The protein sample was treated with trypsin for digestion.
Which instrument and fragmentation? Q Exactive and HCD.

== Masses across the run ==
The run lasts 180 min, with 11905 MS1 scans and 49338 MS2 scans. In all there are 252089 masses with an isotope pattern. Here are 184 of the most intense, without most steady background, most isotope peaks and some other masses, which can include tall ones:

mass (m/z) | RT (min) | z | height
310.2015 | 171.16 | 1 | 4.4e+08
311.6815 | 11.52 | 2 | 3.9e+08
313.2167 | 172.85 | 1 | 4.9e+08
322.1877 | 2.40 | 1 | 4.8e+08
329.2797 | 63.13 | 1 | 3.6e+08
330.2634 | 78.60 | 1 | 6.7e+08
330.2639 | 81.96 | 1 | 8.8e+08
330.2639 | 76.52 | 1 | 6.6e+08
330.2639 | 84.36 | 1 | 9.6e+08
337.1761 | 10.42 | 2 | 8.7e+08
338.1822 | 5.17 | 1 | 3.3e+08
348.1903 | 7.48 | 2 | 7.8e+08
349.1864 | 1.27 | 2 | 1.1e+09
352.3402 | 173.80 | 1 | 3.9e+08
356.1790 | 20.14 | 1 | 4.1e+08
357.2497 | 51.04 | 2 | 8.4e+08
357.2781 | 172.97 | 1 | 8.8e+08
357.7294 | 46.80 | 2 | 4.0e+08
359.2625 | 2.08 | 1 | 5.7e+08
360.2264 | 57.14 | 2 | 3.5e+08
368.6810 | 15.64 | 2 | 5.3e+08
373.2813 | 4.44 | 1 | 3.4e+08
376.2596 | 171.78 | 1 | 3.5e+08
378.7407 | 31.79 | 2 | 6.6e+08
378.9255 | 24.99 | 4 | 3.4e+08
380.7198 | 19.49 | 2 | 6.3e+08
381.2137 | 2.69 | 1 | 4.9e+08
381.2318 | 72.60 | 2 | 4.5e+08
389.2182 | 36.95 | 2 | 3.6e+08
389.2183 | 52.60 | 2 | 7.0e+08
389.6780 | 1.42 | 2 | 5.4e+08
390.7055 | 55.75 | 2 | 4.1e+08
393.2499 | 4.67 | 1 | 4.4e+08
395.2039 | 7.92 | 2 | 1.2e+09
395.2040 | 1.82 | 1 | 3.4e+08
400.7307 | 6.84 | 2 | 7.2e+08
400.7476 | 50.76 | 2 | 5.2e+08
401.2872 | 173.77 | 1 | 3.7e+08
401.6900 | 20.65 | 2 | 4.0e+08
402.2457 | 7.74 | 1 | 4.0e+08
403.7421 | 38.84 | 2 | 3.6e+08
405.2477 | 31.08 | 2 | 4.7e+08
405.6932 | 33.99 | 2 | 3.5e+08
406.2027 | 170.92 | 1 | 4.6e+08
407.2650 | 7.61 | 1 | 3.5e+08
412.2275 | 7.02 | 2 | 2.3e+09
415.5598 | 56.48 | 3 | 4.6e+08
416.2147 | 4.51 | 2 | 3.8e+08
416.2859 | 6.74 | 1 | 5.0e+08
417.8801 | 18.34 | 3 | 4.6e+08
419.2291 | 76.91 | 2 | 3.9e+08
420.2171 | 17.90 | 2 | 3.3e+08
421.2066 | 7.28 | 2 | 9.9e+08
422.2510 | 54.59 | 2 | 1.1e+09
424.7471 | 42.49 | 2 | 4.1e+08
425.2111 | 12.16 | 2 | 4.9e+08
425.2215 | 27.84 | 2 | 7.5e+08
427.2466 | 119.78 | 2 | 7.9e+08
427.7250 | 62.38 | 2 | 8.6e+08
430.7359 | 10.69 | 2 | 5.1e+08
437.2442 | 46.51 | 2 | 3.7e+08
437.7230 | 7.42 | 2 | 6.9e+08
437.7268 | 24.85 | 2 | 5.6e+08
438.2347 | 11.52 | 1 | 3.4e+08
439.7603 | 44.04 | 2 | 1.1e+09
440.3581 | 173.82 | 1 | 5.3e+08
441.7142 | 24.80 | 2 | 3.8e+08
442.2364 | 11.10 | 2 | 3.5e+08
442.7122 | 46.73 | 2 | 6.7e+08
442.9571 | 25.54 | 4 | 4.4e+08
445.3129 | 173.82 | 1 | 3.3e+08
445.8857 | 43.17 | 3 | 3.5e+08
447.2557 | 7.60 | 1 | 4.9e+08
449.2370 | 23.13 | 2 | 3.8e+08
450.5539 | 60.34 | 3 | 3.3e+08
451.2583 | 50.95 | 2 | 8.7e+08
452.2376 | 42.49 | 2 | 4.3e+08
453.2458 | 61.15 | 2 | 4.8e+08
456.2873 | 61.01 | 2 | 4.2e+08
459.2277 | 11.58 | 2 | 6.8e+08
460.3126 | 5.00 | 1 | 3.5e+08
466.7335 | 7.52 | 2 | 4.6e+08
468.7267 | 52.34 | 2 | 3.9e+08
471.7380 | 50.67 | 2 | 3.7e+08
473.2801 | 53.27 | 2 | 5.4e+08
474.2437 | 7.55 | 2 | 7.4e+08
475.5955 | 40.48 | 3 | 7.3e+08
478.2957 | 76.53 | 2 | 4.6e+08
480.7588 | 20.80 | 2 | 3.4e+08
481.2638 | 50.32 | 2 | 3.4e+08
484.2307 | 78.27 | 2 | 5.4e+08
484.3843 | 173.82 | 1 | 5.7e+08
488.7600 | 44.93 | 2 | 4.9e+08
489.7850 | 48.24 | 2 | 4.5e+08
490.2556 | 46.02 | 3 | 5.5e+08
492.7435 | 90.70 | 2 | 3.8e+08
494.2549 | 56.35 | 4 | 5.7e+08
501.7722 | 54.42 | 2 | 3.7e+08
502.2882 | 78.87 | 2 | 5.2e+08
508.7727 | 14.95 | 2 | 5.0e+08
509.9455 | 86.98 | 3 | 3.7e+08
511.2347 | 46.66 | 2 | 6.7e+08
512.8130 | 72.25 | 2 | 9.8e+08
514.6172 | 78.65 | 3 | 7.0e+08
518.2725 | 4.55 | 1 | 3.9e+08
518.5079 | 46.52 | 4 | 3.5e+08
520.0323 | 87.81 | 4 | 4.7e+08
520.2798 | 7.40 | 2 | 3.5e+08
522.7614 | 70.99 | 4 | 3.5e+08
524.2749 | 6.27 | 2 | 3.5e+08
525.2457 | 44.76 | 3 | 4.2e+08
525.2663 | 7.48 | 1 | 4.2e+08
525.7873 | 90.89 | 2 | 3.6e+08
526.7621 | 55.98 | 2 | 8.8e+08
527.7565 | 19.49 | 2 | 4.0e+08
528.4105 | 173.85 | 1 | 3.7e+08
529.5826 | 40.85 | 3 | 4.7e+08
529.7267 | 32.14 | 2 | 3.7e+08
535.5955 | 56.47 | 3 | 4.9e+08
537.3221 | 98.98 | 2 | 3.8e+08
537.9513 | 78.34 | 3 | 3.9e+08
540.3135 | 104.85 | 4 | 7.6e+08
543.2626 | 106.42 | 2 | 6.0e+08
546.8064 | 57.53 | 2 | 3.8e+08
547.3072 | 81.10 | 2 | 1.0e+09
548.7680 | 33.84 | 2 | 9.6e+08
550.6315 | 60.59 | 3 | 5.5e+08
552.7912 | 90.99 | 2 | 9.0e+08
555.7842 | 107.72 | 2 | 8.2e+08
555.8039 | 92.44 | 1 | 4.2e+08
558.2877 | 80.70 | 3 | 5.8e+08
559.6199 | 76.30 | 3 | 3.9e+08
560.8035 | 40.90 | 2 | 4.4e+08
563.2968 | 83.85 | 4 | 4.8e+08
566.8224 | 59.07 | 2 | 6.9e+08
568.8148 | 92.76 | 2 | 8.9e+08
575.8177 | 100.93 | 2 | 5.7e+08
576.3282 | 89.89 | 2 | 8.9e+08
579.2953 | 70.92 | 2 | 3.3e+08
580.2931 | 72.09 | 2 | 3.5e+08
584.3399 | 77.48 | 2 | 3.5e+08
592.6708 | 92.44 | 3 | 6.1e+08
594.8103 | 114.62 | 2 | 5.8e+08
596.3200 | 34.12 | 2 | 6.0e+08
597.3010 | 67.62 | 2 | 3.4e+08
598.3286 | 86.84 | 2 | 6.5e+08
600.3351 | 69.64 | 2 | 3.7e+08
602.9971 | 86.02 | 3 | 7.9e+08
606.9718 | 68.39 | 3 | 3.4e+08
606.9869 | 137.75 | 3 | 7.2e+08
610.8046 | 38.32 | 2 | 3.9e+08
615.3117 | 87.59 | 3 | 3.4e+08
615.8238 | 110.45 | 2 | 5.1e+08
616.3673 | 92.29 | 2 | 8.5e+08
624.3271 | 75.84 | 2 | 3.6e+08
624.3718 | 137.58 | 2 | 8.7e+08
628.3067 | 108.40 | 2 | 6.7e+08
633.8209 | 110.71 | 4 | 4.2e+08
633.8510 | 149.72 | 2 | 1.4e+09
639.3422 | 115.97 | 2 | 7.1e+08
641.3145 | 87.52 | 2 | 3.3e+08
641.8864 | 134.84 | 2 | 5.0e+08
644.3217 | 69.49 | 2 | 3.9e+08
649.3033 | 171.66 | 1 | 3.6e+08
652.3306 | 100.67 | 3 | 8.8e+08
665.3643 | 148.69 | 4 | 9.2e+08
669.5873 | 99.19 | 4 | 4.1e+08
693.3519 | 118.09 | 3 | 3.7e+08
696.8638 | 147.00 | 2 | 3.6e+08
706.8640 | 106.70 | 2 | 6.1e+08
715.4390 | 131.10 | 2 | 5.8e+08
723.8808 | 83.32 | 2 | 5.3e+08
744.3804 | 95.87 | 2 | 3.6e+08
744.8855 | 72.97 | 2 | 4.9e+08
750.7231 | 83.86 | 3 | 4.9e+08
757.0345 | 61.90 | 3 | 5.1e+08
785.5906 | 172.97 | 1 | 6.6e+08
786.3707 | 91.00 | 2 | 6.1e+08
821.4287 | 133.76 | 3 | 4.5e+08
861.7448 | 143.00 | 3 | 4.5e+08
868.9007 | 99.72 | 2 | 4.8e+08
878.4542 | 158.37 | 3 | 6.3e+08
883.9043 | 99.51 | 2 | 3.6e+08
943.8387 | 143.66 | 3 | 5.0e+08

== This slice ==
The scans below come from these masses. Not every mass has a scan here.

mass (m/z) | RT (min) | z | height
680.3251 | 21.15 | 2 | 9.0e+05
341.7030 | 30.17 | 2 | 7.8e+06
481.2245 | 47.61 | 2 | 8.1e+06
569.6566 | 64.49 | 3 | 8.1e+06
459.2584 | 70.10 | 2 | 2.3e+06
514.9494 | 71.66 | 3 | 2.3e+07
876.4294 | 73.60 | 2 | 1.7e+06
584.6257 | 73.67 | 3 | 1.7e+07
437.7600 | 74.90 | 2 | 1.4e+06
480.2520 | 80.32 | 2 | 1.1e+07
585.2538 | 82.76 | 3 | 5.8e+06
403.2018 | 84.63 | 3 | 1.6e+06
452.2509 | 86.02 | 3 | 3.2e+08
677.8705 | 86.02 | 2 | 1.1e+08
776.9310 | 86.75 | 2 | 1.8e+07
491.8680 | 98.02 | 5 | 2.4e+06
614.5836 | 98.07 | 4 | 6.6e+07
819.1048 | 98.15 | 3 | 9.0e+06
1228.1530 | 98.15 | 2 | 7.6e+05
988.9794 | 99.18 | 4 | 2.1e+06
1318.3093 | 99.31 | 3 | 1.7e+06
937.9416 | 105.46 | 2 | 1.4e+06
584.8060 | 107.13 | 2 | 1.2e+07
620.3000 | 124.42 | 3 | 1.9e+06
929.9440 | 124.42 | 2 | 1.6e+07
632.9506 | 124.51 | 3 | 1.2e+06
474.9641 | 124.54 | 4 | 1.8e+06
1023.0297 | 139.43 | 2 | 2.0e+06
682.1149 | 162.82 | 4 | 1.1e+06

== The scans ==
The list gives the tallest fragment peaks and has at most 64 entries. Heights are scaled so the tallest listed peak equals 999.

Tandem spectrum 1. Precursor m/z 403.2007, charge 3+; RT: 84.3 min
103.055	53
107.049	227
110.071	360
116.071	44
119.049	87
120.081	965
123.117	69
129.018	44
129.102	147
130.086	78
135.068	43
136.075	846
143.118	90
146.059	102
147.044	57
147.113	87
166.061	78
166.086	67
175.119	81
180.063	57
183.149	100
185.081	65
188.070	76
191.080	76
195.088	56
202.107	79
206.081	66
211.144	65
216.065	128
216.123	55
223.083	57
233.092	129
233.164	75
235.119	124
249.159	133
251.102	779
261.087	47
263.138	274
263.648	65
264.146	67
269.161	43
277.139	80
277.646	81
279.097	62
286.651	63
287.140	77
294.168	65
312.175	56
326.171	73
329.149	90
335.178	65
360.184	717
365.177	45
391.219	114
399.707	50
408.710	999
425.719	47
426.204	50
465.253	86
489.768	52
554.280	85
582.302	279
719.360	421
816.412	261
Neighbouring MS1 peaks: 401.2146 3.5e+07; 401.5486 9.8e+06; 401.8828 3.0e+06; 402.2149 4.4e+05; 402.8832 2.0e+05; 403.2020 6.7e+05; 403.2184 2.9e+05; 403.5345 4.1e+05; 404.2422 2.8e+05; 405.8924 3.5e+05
Identified fragments:
y1: 166.086
y2: 263.138
y3: 426.204
y4: 582.302
y5: 719.360
y5 2+: 360.184
y6: 816.412
y6 2+: 408.710
y7 2+: 465.253
b2: 279.097
b2-H2O: 261.087
a2: 251.102
int(LP-CO): 183.149
int(LP): 211.144
int(PH): 235.119
int(HR): 294.168
int(PHR): 391.219
int(PHRY): 554.280
H immonium: 110.071
F immonium: 120.081
Y immonium: 136.075
Top candidate: DYLPHRYPF (prob. 99%)

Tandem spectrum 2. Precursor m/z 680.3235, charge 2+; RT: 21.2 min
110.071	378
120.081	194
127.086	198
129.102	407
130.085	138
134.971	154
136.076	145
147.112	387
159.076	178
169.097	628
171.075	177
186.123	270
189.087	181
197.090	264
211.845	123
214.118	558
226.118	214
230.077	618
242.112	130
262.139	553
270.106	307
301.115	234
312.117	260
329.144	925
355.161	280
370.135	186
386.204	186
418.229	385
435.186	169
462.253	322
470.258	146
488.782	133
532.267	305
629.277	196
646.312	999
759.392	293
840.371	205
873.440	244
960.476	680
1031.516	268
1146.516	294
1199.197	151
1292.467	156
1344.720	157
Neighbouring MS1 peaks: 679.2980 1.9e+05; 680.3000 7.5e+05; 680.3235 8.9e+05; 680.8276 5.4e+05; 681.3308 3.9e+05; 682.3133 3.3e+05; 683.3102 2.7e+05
Identified fragments:
y1: 147.112
y2: 262.139
y4: 418.229
y5: 532.267
y6: 646.312
y7: 759.392
y8: 873.440
y9: 960.476
y10: 1031.516
b2: 214.118
b3: 329.144
y1-H2O: 129.102
y1-NH3: 130.085
b2-NH3: 197.090
b3-NH3: 312.117
a2: 186.123
int(AS): 159.076
int(ND): 230.077
int(NDA): 301.115
int(ASNI): 386.204
Top candidate: VNDASNINNGVDK (prob. 99%)

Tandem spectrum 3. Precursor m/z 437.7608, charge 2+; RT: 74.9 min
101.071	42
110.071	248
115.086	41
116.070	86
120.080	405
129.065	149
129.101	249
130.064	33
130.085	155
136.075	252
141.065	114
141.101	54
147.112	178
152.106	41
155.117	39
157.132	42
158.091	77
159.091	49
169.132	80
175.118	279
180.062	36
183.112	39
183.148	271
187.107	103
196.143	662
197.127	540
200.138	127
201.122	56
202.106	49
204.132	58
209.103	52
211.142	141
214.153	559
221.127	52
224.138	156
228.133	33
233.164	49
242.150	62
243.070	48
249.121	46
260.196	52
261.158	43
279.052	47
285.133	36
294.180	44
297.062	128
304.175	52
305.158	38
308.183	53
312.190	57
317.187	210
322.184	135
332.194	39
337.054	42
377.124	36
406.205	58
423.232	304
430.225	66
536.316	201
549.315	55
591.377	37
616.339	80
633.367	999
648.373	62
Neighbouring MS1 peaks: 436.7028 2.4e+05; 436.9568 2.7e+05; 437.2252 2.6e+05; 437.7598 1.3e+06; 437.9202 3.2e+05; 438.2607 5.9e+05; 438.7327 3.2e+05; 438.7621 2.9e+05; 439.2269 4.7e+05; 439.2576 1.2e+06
Identified fragments:
y1: 175.118
y2: 322.184
y3: 423.232
y4: 536.316
y5: 633.367
y5 2+: 317.187
b2: 242.150
y1-NH3: 158.091
y2-H2O: 304.175
y2-NH3: 305.158
y3-NH3: 406.205
y5-NH3: 616.339
y5-H2O 2+: 308.183
b2-H2O: 224.138
a1: 101.071
a2: 214.153
int(LP-CO): 183.148
int(LP): 211.142
int(TF-CO): 221.127
int(TF): 249.121
int(PLT-H2O): 294.180
int(PLT): 312.190
F immonium: 120.080
Top candidate: QLPLTFR (prob. 85%)

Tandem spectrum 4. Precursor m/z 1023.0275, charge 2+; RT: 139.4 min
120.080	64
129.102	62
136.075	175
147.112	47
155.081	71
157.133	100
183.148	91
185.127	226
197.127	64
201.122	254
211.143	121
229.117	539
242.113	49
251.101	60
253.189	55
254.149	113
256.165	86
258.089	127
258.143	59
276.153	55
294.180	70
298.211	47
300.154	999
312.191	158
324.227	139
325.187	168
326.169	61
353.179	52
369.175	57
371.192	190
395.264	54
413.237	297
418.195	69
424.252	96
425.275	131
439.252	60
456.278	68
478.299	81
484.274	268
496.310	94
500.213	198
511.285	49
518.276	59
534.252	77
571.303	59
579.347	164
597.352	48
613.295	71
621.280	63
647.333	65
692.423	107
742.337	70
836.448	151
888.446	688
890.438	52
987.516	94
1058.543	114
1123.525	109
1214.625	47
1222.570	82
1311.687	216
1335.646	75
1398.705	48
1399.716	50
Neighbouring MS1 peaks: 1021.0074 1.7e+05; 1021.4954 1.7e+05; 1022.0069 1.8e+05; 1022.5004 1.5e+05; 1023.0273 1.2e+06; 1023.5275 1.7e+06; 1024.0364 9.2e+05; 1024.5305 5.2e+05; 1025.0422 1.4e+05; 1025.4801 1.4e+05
Identified fragments:
y1: 147.112
y2: 276.153
y4: 518.276
y11: 1214.625
y12: 1311.687
y13: 1398.705
b2: 229.117
b3: 300.154
b4: 413.237
b5: 484.274
b6: 647.333
b9: 888.446
b10: 987.516
b11: 1058.543
y1-H2O: 129.102
y2-H2O: 258.143
a2: 201.122
a5: 456.278
int(PG): 155.081
int(LA-CO): 157.133
int(LA): 185.127
int(VP): 197.127
int(SPG): 242.113
int(YS): 251.101
int(PGV): 254.149
int(ALA): 256.165
int(PC(+57.02)): 258.089
int(LAL): 298.211
int(PGVA): 325.187
int(PGVAV): 424.252
int(PC(+57.02)LE): 500.213
int(PC(+57.02)LEI): 613.295
int(PC(+57.02)LEIE): 742.337
Y immonium: 136.075
y13 iso1: 1399.716
Top candidate: DLALAYSPGVAVPC(+57.02)LEIEK (prob. 99%)
Looks chimeric with: TPILATILVGDDPASATYVK (2+), giving b3 312.191, b4 425.275, b5 496.310, b6 597.352, y8 836.448, y11 1123.525

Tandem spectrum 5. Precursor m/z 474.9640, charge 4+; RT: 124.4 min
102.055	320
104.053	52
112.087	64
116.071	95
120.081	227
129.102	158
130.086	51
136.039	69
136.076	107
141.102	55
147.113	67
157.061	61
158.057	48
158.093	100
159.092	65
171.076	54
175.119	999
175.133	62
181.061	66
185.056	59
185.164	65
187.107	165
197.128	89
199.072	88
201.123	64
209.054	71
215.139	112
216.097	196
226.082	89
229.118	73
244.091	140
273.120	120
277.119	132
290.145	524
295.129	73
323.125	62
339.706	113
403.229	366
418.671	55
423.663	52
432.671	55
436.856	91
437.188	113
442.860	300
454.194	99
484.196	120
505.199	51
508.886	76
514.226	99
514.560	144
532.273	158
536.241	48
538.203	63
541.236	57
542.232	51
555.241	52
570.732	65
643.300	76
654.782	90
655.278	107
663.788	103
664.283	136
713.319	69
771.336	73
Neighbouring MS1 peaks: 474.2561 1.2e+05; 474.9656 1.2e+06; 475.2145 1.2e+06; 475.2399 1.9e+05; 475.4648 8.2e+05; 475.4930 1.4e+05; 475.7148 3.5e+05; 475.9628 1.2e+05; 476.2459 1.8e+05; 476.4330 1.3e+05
Identified fragments:
y1: 175.119
y2: 290.145
y3: 403.229
y4: 532.273
y11 2+: 663.788
y12 2+: 713.319
b2: 244.091
y1-NH3: 158.093
y2-NH3: 273.120
y5-NH3: 643.300
y9-H2O 2+: 570.732
y11-H2O 2+: 654.782
y11-NH3 2+: 655.278
b2-H2O: 226.082
b4-H2O: 454.194
a2: 216.097
int(VP): 197.128
int(ID-CO): 201.123
int(ID): 229.118
E immonium: 102.055
M immonium: 104.053
R-NH3 immonium: 112.087
Top candidate: NEIDVPASMLEQEIDR with a potassium ion in place of a proton (+37.956 Da) (unlocalised) (prob. 90%)

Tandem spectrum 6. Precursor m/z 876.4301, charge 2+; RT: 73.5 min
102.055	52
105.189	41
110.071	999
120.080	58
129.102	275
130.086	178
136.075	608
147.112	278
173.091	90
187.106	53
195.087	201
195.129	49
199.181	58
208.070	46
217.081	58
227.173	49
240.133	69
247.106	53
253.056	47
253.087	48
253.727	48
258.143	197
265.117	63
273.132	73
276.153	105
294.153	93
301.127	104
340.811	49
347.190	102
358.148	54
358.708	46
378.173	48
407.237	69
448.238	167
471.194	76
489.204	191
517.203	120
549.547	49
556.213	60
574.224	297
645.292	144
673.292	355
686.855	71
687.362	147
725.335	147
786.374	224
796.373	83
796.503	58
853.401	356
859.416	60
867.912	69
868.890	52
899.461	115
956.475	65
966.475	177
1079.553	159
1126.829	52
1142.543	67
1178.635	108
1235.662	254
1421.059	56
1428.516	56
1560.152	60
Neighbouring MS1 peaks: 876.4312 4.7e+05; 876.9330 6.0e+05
Identified fragments:
y1: 147.112
y2: 276.153
y3: 347.190
y4: 448.238
y7: 725.335
y8: 796.373
y9: 853.401
y10: 966.475
y11: 1079.553
y12: 1178.635
y13: 1235.662
y14 2+: 686.855
b2: 217.081
b4: 517.203
b5: 574.224
b6: 673.292
b7: 786.374
b8: 899.461
b9: 956.475
y1-H2O: 129.102
y1-NH3: 130.086
y2-H2O: 258.143
b5-H2O: 556.213
a4: 489.204
a6: 645.292
precursor-NH3 2+: 867.912
int(TA): 173.091
int(HG): 195.087
int(LI-CO): 199.181
int(LI): 227.173
int(TY-H2O): 247.106
int(TY): 265.117
int(YH-CO): 273.132
int(HGV): 294.153
int(YH): 301.127
int(YHG): 358.148
int(HGVL): 407.237
E immonium: 102.055
H immonium: 110.071
Y immonium: 136.075
Top candidate: DTYHGVLIGAGGYTAEK (prob. 99%)

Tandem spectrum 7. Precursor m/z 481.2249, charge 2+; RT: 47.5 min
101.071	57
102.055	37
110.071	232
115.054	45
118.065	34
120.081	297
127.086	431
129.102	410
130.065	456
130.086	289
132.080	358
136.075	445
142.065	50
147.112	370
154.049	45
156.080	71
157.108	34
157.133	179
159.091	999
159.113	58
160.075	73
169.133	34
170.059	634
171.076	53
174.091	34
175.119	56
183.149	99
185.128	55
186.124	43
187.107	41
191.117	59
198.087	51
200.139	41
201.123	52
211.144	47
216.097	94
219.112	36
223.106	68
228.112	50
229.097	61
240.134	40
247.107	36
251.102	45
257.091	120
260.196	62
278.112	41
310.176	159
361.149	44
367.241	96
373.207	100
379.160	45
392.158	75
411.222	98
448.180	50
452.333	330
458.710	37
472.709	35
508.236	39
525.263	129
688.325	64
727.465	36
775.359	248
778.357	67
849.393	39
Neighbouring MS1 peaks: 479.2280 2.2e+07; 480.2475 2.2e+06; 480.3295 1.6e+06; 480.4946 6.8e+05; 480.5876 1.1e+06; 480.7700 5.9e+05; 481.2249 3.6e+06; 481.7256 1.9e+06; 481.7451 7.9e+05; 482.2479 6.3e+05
Identified fragments:
y1: 147.112
y2: 310.176
y3: 411.222
y4: 525.263
y5: 688.325
y6: 775.359
y1-H2O: 129.102
y1-NH3: 130.086
y4-NH3: 508.236
precursor-NH3 2+: 472.709
int(YNT-H2O): 361.149
int(YNT): 379.160
Y immonium: 136.075
W immonium: 159.091
Top candidate: WSYNTYK (prob. 99%)

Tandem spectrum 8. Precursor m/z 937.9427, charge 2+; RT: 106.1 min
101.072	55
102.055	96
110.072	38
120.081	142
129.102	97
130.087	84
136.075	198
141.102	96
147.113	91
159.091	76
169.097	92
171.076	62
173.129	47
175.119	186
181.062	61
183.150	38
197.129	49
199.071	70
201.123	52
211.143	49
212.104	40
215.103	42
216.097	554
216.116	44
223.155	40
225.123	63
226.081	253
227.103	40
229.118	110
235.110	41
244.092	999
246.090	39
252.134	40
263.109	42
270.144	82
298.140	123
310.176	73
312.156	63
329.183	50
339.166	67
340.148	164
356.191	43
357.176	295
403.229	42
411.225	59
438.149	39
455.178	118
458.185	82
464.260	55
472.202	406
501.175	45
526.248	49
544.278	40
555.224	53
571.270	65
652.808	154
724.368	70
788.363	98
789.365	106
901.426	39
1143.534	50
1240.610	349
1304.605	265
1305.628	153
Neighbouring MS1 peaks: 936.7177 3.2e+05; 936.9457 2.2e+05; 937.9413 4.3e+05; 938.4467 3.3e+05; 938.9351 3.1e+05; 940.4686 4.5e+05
Against scan 5, the neutral mass is about 21.96 Da lighter. The peaks in common include that scan's b2, y1 and y3. Moved by the same mass, divided by the ion's charge: that scan's y11 2+ to 652.808.
Identified fragments:
y1: 175.119
y3: 403.229
y6: 789.365
y11: 1304.605
y11 2+: 652.808
b2: 244.092
b3: 357.176
b4: 472.202
b5: 571.270
y11-CH4SO: 1240.610
b2-H2O: 226.081
b3-H2O: 339.166
b3-NH3: 340.148
b4-NH3: 455.178
a2: 216.097
a3: 329.183
int(PA-CO): 141.102
int(PA): 169.097
int(VP): 197.129
int(ID-CO): 201.123
int(DV): 215.103
int(ID): 229.118
int(DVP): 312.156
Q immonium: 101.072
E immonium: 102.055
Top candidate: NEIDVPASM(+15.99)LEQEIDR (prob. 90%)

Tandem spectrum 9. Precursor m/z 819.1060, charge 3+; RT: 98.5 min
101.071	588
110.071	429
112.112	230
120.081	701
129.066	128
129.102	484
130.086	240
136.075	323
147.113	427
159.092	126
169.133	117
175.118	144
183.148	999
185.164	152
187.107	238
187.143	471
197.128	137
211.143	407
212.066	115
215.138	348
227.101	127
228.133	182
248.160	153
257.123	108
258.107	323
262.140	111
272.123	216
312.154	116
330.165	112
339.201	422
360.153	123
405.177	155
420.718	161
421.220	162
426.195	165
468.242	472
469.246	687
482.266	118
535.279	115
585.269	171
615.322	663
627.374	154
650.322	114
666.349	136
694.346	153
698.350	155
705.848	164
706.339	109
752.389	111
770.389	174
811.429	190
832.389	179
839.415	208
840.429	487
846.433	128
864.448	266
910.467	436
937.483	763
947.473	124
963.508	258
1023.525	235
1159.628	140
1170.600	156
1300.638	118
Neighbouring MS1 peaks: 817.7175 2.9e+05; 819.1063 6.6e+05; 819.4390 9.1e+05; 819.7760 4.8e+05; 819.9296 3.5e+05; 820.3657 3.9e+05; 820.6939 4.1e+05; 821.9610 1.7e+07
Identified fragments:
y1: 147.113
y2: 248.160
y4: 535.279
y7: 840.429
y7 2+: 420.718
y8: 937.483
y8 2+: 469.246
b2: 215.138
b6: 694.346
b8: 864.448
b9: 963.508
b9 2+: 482.266
y1-H2O: 129.102
y1-NH3: 130.086
b2-H2O: 197.128
b8-H2O: 846.433
b11-H2O: 1159.628
a2: 187.143
a6: 666.349
int(TID-H2O): 312.154
int(TID): 330.165
H immonium: 110.071
W immonium: 159.092
y7 2+ iso1: 421.220
Top candidate: LTIDNHVAVLTLNNPPAHTWTK (prob. 90%)

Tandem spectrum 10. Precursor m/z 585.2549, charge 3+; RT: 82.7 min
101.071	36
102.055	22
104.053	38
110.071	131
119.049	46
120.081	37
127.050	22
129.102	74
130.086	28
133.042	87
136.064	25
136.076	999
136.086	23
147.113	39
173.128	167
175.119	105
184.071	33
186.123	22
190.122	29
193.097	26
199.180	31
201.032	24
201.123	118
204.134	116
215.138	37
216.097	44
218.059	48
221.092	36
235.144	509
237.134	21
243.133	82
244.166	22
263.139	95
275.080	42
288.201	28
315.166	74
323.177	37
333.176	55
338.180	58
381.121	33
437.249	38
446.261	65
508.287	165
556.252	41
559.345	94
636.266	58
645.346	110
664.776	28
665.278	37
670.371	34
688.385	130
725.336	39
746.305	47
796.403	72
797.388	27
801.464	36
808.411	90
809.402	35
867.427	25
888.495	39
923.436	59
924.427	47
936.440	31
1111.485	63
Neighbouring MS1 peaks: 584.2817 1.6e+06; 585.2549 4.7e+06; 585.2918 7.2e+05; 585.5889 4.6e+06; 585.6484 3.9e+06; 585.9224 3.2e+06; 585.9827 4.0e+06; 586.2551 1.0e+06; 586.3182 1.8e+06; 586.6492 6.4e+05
Identified fragments:
y1: 175.119
y2: 288.201
y4: 508.287
y5: 645.346
y5 2+: 323.177
y6: 808.411
y7: 923.436
y9: 1111.485
y9 2+: 556.252
y10 2+: 636.266
y11 2+: 664.776
y12 2+: 746.305
b2: 263.139
a2: 235.144
int(YG-CO): 193.097
int(GC(+57.02)): 218.059
int(YG): 221.092
int(GC(+57.02)G): 275.080
int(YGC(+57.02)): 381.121
M immonium: 104.053
H immonium: 110.071
C(cam) immonium: 133.042
Y immonium: 136.076
y11 2+ iso1: 665.278
Top candidate: YVYGC(+57.02)GMDYHGYLR (prob. 99%)

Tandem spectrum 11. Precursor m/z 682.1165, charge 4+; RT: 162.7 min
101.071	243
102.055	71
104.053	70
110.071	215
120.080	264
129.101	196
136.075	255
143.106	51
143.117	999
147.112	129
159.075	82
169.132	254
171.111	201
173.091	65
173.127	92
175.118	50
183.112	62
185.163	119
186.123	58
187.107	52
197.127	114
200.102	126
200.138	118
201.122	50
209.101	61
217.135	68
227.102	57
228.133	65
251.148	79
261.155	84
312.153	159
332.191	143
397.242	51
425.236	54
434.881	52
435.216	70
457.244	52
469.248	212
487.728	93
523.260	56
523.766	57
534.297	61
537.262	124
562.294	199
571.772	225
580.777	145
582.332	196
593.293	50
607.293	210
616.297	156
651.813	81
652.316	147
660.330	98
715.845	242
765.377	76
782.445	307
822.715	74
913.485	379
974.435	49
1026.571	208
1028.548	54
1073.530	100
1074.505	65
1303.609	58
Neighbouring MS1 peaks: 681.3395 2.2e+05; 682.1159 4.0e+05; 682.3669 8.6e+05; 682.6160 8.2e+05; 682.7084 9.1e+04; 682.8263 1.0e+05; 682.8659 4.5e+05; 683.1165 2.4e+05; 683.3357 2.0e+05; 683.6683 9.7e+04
Identified fragments:
y1: 147.112
y3: 261.155
y4: 332.191
y5: 469.248
y6: 582.332
y8: 782.445
y9: 913.485
y9 2+: 457.244
y10: 1026.571
b2: 171.111
y1-H2O: 129.101
y2-H2O: 186.123
y2-NH3: 187.107
a2: 143.117
int(PVD): 312.153
int(IPVD): 425.236
int(PVDIH): 562.294
Q immonium: 101.071
E immonium: 102.055
M immonium: 104.053
H immonium: 110.071
Top candidate: GIPVDIHPEEGVSAAQVIMTVLHAGGK (prob. 90%)

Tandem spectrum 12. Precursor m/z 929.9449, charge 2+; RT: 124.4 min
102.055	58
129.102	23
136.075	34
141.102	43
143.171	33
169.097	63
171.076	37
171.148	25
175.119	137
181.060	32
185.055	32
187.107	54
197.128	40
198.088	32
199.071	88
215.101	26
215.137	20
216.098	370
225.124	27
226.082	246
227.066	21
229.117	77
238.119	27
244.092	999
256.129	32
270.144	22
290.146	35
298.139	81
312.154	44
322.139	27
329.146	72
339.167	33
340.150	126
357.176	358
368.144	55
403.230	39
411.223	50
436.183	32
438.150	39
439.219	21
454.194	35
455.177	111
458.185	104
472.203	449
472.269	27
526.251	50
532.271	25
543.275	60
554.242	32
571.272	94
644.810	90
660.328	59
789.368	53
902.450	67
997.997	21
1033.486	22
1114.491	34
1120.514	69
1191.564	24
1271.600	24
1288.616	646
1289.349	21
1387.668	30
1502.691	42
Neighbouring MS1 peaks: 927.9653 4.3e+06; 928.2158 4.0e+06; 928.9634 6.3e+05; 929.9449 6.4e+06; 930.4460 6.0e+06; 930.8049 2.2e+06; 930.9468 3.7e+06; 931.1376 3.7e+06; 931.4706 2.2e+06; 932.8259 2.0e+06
Compared with scan 8, this peptide measures about 16.00 Da lighter. The peaks in common include scan 8's b2, b3, b4, b5, y1, y3 and y6. Moved by the same mass, divided by the ion's charge: that scan's y11 to 1288.616, y11 2+ to 644.810.
Identified fragments:
y1: 175.119
y2: 290.146
y3: 403.230
y4: 532.271
y5: 660.328
y6: 789.368
y7: 902.450
y8: 1033.486
y9: 1120.514
y10: 1191.564
y11: 1288.616
y11 2+: 644.810
y12: 1387.668
y13: 1502.691
b2: 244.092
b3: 357.176
b4: 472.203
b5: 571.272
y11-NH3: 1271.600
b2-H2O: 226.082
b2-NH3: 227.066
b3-H2O: 339.167
b3-NH3: 340.150
b4-H2O: 454.194
b4-NH3: 455.177
b5-NH3: 554.242
a2: 216.098
a5: 543.275
int(PA-CO): 141.102
int(PA): 169.097
int(DV-CO): 187.107
int(VP): 197.128
int(DV): 215.101
int(ID): 229.117
int(PAS-H2O): 238.119
int(PAS): 256.129
int(DVP): 312.154
E immonium: 102.055
Top candidate: NEIDVPASMLEQEIDR (prob. 99%)

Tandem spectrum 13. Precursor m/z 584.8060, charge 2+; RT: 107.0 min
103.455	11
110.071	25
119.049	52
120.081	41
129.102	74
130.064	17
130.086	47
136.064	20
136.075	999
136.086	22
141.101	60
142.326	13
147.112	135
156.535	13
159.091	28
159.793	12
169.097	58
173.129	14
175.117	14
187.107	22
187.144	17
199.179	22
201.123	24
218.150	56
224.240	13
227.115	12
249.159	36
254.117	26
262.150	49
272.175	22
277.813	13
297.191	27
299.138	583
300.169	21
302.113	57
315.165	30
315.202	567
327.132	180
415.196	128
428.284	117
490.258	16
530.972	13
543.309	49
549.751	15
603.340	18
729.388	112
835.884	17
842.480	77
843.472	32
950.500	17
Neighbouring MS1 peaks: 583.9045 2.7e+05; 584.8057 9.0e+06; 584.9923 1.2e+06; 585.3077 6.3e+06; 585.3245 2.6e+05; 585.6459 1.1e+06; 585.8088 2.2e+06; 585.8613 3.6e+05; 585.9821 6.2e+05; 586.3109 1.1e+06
Identified fragments:
y1: 147.112
y2: 218.150
y3: 315.202
y4: 428.284
y5: 543.309
y6: 729.388
y7: 842.480
b2: 327.132
y1-H2O: 129.102
y1-NH3: 130.086
y2-NH3: 201.123
y3-H2O: 297.191
a2: 299.138
int(PA-CO): 141.101
int(PA): 169.097
int(IW-CO): 272.175
int(IW): 300.169
int(WD): 302.113
int(IWD): 415.196
Y immonium: 136.075
W immonium: 159.091
Top candidate: YYIWDIPAK (prob. 99%)

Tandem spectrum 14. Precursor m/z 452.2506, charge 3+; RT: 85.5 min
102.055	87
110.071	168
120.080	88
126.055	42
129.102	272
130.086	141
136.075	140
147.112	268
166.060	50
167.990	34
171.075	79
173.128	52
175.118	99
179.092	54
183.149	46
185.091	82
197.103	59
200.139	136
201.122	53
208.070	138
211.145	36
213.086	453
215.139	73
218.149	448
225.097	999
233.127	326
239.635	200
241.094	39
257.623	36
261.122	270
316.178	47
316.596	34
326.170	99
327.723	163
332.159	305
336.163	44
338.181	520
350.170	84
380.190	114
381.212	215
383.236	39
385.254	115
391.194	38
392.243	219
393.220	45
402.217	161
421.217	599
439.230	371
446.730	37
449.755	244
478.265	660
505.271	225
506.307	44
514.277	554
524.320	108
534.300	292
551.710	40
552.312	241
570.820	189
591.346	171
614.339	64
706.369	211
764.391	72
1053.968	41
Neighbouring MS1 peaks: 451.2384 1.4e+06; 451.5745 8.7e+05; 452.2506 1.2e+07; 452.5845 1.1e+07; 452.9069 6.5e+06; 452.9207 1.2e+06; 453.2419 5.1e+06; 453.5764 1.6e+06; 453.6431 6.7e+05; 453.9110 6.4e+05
Identified fragments:
y1: 147.112
y2: 218.149
y3: 381.212
y4: 478.265
y4 2+: 239.635
y5: 591.346
y6: 706.369
y7 2+: 402.217
b2: 225.097
b3: 338.181
b4: 439.230
b5: 552.312
b7: 764.391
y1-H2O: 129.102
y1-NH3: 130.086
y2-H2O: 200.139
y2-NH3: 201.122
y8-H2O 2+: 449.755
b4-H2O: 421.217
b5-H2O: 534.300
b6-H2O 2+: 316.178
a2: 197.103
a5: 524.320
int(LP-CO): 183.149
int(PD-CO): 185.091
int(LP): 211.145
int(PD): 213.086
int(IT): 215.139
int(PY-CO): 233.127
int(PY): 261.122
int(LPD): 326.170
int(PYA): 332.159
H immonium: 110.071
Y immonium: 136.075
Top candidate: SHITLPDLPYAK (prob. 99%)

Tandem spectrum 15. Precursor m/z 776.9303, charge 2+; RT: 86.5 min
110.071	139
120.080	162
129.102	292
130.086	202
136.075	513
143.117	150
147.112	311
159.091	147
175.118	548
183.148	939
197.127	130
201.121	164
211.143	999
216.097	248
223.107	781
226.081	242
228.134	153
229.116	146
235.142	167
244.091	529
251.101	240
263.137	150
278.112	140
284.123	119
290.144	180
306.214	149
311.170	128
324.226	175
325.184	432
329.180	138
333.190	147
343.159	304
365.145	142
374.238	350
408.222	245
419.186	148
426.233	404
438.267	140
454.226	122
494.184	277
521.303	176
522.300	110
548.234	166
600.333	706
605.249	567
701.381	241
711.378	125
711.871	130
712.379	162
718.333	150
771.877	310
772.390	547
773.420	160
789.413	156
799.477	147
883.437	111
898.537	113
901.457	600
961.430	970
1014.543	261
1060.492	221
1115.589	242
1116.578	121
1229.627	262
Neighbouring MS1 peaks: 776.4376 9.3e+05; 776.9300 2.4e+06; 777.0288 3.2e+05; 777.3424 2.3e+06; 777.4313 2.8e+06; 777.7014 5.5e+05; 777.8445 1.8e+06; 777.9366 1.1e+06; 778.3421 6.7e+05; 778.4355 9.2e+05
Identified fragments:
y1: 147.112
y4: 374.238
y6: 600.333
y7: 701.381
y9: 901.457
y10: 1014.543
y11: 1115.589
y12: 1229.627
b2: 211.143
b3: 324.226
b4: 438.267
y1-H2O: 129.102
y1-NH3: 130.086
y14-H2O 2+: 711.378
y14-NH3 2+: 711.871
b3-H2O: 306.214
b5-H2O: 521.303
a2: 183.148
int(EGG-H2O): 226.081
int(GGL): 228.134
int(EGG): 244.091
int(PEG): 284.123
int(LNT-H2O): 311.170
int(PLN): 325.184
int(LNT): 329.180
int(PLNT): 426.233
int(PEGGL): 454.226
y14-NH3 2+ iso1: 712.379
Top candidate: LPLNTIEATPEGGLK (prob. 99%)

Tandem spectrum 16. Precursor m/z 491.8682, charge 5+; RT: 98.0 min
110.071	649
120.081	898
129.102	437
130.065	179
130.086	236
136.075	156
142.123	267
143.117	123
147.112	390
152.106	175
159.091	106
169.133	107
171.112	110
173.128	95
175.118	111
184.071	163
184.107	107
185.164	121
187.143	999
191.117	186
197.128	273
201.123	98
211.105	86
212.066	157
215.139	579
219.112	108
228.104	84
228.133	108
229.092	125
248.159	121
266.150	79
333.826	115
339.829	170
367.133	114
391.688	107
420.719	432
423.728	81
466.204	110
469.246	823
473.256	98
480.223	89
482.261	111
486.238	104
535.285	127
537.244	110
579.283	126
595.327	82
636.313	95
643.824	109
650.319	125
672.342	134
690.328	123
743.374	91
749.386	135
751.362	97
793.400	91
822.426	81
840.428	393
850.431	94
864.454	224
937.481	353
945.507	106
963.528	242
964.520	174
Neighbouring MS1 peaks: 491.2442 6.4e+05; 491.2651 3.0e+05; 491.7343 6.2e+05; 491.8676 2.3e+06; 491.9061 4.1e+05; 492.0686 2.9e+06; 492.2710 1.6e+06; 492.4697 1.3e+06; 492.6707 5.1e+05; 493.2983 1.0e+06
The same neutral mass as scan 9, at another charge and at about the same time. The peaks in common include that scan's b9 2+, y1, y2, y4, y7, y7 2+, y8 and y8 2+.
Identified fragments:
y1: 147.112
y2: 248.159
y4: 535.285
y5: 672.342
y6: 743.374
y7: 840.428
y7 2+: 420.719
y8: 937.481
y8 2+: 469.246
b2: 215.139
b8: 864.454
b9: 963.528
b9 2+: 482.261
y1-H2O: 129.102
y1-NH3: 130.086
y7-H2O: 822.426
b2-H2O: 197.128
b8-H2O 2+: 423.728
b9-H2O: 945.507
b9-H2O 2+: 473.256
a2: 187.143
int(VA-CO): 143.117
int(VA): 171.112
int(LN): 228.133
int(NN): 229.092
int(PPA): 266.150
int(DNH): 367.133
int(DNHV): 466.204
int(PPAHTW): 690.328
H immonium: 110.071
W immonium: 159.091
Top candidate: LTIDNHVAVLTLNNPPAHTWTK (prob. 90%)

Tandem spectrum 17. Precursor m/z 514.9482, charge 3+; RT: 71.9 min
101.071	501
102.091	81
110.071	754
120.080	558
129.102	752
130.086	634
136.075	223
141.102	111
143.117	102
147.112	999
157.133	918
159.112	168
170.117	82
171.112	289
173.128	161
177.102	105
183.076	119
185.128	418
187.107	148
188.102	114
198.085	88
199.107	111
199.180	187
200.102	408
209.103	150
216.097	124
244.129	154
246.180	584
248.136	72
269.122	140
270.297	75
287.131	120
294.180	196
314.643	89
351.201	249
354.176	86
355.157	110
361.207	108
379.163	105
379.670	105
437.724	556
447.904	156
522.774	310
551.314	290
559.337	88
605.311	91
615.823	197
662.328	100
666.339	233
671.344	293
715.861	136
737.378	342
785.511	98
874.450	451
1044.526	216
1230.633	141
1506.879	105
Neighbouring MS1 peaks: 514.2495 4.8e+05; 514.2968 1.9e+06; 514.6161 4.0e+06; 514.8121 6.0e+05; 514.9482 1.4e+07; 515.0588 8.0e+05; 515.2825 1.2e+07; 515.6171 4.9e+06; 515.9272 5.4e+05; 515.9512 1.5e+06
Identified fragments:
y1: 147.112
y2: 294.180
y3: 351.201
y5: 551.314
y6: 666.339
y7: 737.378
y8: 874.450
y8 2+: 437.724
y10 2+: 522.774
y12: 1230.633
y12 2+: 615.823
b2: 185.128
y1-H2O: 129.102
y1-NH3: 130.086
y13-NH3 2+: 671.344
a2: 157.133
int(GL-CO): 143.117
int(SV-CO): 159.112
int(GL): 171.112
int(SV): 187.107
int(QS-CO): 188.102
int(QS-H2O): 198.085
int(AQ): 200.102
int(HA): 209.103
int(QS): 216.097
int(SVG): 244.129
int(AQS-H2O): 269.122
int(AQS): 287.131
Q immonium: 101.071
H immonium: 110.071
F immonium: 120.080
Top candidate: IAQSVGLHADSIGFK (prob. 99%)

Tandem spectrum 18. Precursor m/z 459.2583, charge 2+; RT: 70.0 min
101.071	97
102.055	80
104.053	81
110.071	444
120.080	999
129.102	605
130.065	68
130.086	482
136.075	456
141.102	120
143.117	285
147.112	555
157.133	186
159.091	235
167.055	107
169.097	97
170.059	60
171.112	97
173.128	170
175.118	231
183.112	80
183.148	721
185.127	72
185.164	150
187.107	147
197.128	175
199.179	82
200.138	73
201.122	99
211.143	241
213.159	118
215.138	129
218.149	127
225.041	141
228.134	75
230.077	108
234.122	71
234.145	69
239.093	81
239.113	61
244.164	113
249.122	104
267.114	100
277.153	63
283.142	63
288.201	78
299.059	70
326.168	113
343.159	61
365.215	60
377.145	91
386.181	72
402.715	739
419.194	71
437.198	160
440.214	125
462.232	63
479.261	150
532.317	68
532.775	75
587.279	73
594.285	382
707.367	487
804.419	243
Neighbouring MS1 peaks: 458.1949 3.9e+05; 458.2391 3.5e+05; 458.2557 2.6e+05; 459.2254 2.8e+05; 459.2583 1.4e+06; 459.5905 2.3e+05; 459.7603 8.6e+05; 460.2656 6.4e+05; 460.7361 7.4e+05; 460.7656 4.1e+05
Identified fragments:
y1: 147.112
y2: 218.149
y3: 365.215
y4: 479.261
y5: 594.285
y6: 707.367
y7: 804.419
y7 2+: 402.715
b2: 211.143
y1-H2O: 129.102
y1-NH3: 130.086
y2-H2O: 200.138
y2-NH3: 201.122
y4-NH3: 462.232
a2: 183.148
int(DN): 230.077
int(PLD): 326.168
int(LDN): 343.159
int(DNF): 377.145
int(PLDN): 440.214
int(PLDNF): 587.279
F immonium: 120.080
Top candidate: LPLDNFAK (prob. 99%)

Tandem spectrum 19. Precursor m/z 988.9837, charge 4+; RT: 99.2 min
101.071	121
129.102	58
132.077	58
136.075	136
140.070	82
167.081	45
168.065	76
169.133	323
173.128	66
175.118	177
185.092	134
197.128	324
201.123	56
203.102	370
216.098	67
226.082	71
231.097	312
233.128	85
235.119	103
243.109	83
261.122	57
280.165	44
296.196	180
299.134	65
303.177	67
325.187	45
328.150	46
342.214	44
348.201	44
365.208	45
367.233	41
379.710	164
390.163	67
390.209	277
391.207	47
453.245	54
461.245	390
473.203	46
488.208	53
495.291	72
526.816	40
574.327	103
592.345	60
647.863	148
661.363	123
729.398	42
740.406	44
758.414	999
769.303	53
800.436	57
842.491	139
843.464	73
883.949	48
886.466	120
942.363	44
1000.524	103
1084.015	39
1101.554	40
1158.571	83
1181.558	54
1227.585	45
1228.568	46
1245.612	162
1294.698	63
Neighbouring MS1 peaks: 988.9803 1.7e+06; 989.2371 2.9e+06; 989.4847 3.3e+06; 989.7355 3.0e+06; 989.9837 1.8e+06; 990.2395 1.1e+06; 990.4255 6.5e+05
Identified fragments:
y1: 175.118
y2: 303.177
y3: 390.209
y4: 461.245
y5: 574.327
y6: 661.363
y7: 758.414
y7 2+: 379.710
y8: 886.466
y9: 1000.524
y10: 1101.554
y11: 1158.571
y12: 1245.612
b2: 231.097
b3: 328.150
y7-H2O: 740.406
b21-H2O 2+: 1181.558
a2: 203.102
int(PS-H2O): 167.081
int(PV-CO): 169.133
int(TV-CO): 173.128
int(PS): 185.092
int(PV): 197.128
int(TV): 201.123
int(SQ): 216.098
int(PY-CO): 233.128
int(PH): 235.119
int(NQ): 243.109
int(PY): 261.122
int(PVV): 296.196
int(PIN): 325.187
int(PHI): 348.201
int(PVVA): 367.233
int(PYE): 390.163
int(PINQ): 453.245
int(PVVAQ): 495.291
int(PVVAQP): 592.345
int(PYETYD): 769.303
Q immonium: 101.071
Y immonium: 136.075
Top candidate: TEPVVAQPHIPINQPYETYDSQTVSGTNQPSIASQR (prob. 90%)

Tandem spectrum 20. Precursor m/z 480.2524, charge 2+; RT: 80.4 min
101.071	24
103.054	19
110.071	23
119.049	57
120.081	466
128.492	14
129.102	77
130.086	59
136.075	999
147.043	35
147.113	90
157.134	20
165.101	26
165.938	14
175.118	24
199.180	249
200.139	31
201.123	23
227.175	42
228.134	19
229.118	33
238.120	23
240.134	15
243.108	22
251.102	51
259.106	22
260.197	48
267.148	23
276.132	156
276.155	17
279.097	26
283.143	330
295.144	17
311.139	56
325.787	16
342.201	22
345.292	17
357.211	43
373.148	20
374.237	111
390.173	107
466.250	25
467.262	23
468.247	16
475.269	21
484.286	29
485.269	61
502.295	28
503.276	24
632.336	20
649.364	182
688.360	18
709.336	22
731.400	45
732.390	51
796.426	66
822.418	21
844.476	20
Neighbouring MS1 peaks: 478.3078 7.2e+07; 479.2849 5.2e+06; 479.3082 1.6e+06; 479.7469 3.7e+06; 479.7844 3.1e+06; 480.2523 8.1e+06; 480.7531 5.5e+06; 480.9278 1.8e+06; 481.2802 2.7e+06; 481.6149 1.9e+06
Identified fragments:
y1: 147.113
y2: 260.197
y3: 374.237
y4: 502.295
y5: 649.364
y6: 796.426
b2: 311.139
y1-H2O: 129.102
y1-NH3: 130.086
y3-NH3: 357.211
y4-H2O: 484.286
y4-NH3: 485.269
y5-NH3: 632.336
a2: 283.143
int(NL-CO): 200.139
int(NL): 228.134
int(QN): 243.108
int(FF-CO): 267.148
int(FQ): 276.132
int(FF): 295.144
int(FQN): 390.173
Q immonium: 101.071
F immonium: 120.081
Y immonium: 136.075
Top candidate: YFFQNLK (prob. 99%)

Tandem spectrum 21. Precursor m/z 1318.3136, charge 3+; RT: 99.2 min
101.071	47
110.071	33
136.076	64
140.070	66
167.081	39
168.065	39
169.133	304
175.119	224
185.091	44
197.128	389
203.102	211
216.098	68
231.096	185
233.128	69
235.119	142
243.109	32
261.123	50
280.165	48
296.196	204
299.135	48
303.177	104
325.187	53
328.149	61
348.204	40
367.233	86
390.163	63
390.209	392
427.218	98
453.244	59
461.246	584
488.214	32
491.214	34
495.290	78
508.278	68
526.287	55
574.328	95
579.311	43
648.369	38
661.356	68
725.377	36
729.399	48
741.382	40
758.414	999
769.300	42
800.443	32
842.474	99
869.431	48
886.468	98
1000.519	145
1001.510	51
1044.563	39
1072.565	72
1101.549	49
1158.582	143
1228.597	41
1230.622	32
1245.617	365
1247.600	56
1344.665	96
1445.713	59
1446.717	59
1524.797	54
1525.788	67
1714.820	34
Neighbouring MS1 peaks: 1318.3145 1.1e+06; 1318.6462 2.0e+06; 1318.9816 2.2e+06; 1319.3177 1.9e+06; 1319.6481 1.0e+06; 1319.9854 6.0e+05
Same neutral mass as scan 19, in a different charge state and at about the same time. Recurring here: that scan's y5, y6, y7, y8, y9, y10, y11 and y12.
Identified fragments:
y1: 175.119
y2: 303.177
y3: 390.209
y4: 461.246
y5: 574.328
y6: 661.356
y7: 758.414
y8: 886.468
y9: 1000.519
y10: 1101.549
y11: 1158.582
y12: 1245.617
y13: 1344.665
y14: 1445.713
b2: 231.096
b3: 328.149
b4: 427.218
b5: 526.287
b7: 725.377
b10: 1072.565
b14: 1524.797
y7-NH3: 741.382
y8-NH3: 869.431
y12-NH3: 1228.597
b5-H2O: 508.278
b6-H2O: 579.311
a2: 203.102
int(PS-H2O): 167.081
int(PV-CO): 169.133
int(PS): 185.091
int(PV): 197.128
int(SQ): 216.098
int(PY-CO): 233.128
int(PH): 235.119
int(NQ): 243.109
int(PY): 261.123
int(PVV): 296.196
int(PIN): 325.187
int(PHI): 348.204
int(PVVA): 367.233
int(PYE): 390.163
int(PINQ): 453.244
int(PYET): 491.214
int(PVVAQ): 495.290
int(PYETYD): 769.300
Q immonium: 101.071
H immonium: 110.071
Y immonium: 136.076
y14 iso1: 1446.717
b14 iso1: 1525.788
Top candidate: TEPVVAQPHIPINQPYETYDSQTVSGTNQPSIASQR (prob. 99%)

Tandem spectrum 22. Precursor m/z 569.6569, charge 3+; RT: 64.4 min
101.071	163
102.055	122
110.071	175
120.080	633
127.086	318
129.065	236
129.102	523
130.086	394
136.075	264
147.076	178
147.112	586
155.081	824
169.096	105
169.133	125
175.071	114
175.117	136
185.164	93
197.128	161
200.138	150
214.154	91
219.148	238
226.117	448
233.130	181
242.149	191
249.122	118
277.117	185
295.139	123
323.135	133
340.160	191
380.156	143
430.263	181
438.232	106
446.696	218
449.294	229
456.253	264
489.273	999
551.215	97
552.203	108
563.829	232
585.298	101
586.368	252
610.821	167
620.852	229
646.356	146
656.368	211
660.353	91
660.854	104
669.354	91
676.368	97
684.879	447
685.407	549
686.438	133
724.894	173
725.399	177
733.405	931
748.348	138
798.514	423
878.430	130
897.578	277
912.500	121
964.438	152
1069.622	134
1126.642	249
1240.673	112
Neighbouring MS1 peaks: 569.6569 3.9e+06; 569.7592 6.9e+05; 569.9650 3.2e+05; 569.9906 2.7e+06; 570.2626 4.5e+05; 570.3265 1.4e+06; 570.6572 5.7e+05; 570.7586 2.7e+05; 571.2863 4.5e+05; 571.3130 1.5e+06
Identified fragments:
y1: 147.112
y4: 430.263
y5: 586.368
y7: 798.514
y8: 897.578
y8 2+: 449.294
y10: 1069.622
y11: 1126.642
y11 2+: 563.829
y12 2+: 620.852
y13 2+: 656.368
y14 2+: 684.879
y15 2+: 733.405
y15 3+: 489.273
b2: 129.065
b3: 242.149
y1-H2O: 129.102
y1-NH3: 130.086
y14-NH3 2+: 676.368
y15-NH3 2+: 724.894
a2: 101.071
a3: 214.154
int(PGA): 226.117
int(PGAN): 340.160
y15-NH3 2+ iso1: 725.399
Top candidate: GAIPGANGGDVLVRPSVK (prob. 50%); GAIPGANGGDVIVRPSVK (prob. 50%)
I/L variants: identical fragment masses.

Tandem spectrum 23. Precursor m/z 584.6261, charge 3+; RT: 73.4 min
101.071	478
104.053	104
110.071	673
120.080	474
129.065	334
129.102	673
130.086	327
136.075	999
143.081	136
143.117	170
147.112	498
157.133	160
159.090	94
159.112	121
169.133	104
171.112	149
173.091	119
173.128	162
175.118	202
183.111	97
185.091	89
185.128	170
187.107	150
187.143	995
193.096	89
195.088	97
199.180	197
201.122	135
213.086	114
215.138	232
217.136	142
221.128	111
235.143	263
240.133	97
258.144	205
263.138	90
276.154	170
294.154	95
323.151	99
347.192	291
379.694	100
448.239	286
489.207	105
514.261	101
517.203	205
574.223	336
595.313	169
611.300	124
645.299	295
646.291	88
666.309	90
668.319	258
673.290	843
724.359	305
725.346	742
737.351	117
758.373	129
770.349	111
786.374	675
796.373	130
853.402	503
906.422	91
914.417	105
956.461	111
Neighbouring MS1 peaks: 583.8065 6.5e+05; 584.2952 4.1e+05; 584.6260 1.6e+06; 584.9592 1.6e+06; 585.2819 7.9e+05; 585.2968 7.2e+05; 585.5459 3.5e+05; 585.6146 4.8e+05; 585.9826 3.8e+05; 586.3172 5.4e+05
Same neutral mass as scan 6, in a different charge state and at about the same time. Recurring here: that scan's b7, y1, y2, y3, y4, y7, y8 and y9.
Identified fragments:
y1: 147.112
y2: 276.154
y3: 347.192
y4: 448.239
y5: 611.300
y6: 668.319
y7: 725.346
y8: 796.373
y9: 853.402
b4: 517.203
b5: 574.223
b6: 673.290
b7: 786.374
b10 2+: 514.261
y1-H2O: 129.102
y1-NH3: 130.086
y2-H2O: 258.144
a4: 489.207
a6: 645.299
int(GA-CO): 101.071
int(GA): 129.065
int(IG-CO): 143.117
int(IG): 171.112
int(TA): 173.091
int(HG): 195.088
int(HGV): 294.154
H immonium: 110.071
Y immonium: 136.075
Top candidate: DTYHGVLIGAGGYTAEK (prob. 99%)

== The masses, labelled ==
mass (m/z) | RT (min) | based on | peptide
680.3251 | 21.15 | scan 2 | VNDASNINNGVDK
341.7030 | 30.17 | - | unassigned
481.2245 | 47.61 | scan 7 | WSYNTYK
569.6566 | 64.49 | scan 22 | GAIPGANGGDVLVRPSVK (I or L uncertain)
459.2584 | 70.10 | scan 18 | LPLDNFAK
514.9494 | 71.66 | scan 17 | IAQSVGLHADSIGFK
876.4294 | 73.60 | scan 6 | DTYHGVLIGAGGYTAEK
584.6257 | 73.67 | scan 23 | DTYHGVLIGAGGYTAEK
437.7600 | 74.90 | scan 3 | QLPLTFR
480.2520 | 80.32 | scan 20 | YFFQNLK
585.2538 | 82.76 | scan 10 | YVYGC(+57.02)GMDYHGYLR
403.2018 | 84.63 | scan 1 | DYLPHRYPF
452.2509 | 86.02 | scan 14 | SHITLPDLPYAK
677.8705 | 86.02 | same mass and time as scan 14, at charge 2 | SHITLPDLPYAK
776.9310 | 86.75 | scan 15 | LPLNTIEATPEGGLK
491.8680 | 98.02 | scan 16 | LTIDNHVAVLTLNNPPAHTWTK
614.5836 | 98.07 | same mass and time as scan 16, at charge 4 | LTIDNHVAVLTLNNPPAHTWTK
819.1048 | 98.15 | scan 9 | LTIDNHVAVLTLNNPPAHTWTK
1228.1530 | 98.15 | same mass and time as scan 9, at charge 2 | LTIDNHVAVLTLNNPPAHTWTK
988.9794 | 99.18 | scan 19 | TEPVVAQPHIPINQPYETYDSQTVSGTNQPSIASQR
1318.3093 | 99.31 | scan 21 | TEPVVAQPHIPINQPYETYDSQTVSGTNQPSIASQR
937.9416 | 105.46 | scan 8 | NEIDVPASM(+15.99)LEQEIDR
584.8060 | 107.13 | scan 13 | YYIWDIPAK
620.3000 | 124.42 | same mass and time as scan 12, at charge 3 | NEIDVPASMLEQEIDR
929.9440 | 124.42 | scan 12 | NEIDVPASMLEQEIDR
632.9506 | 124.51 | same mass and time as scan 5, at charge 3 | NEIDVPASMLEQEIDR, carrying a potassium ion in place of a proton (+37.956 Da) at an undetermined site
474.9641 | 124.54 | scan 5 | NEIDVPASMLEQEIDR, carrying a potassium ion in place of a proton (+37.956 Da) at an undetermined site
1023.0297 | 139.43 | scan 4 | DLALAYSPGVAVPC(+57.02)LEIEK
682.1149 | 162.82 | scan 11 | GIPVDIHPEEGVSAAQVIMTVLHAGGK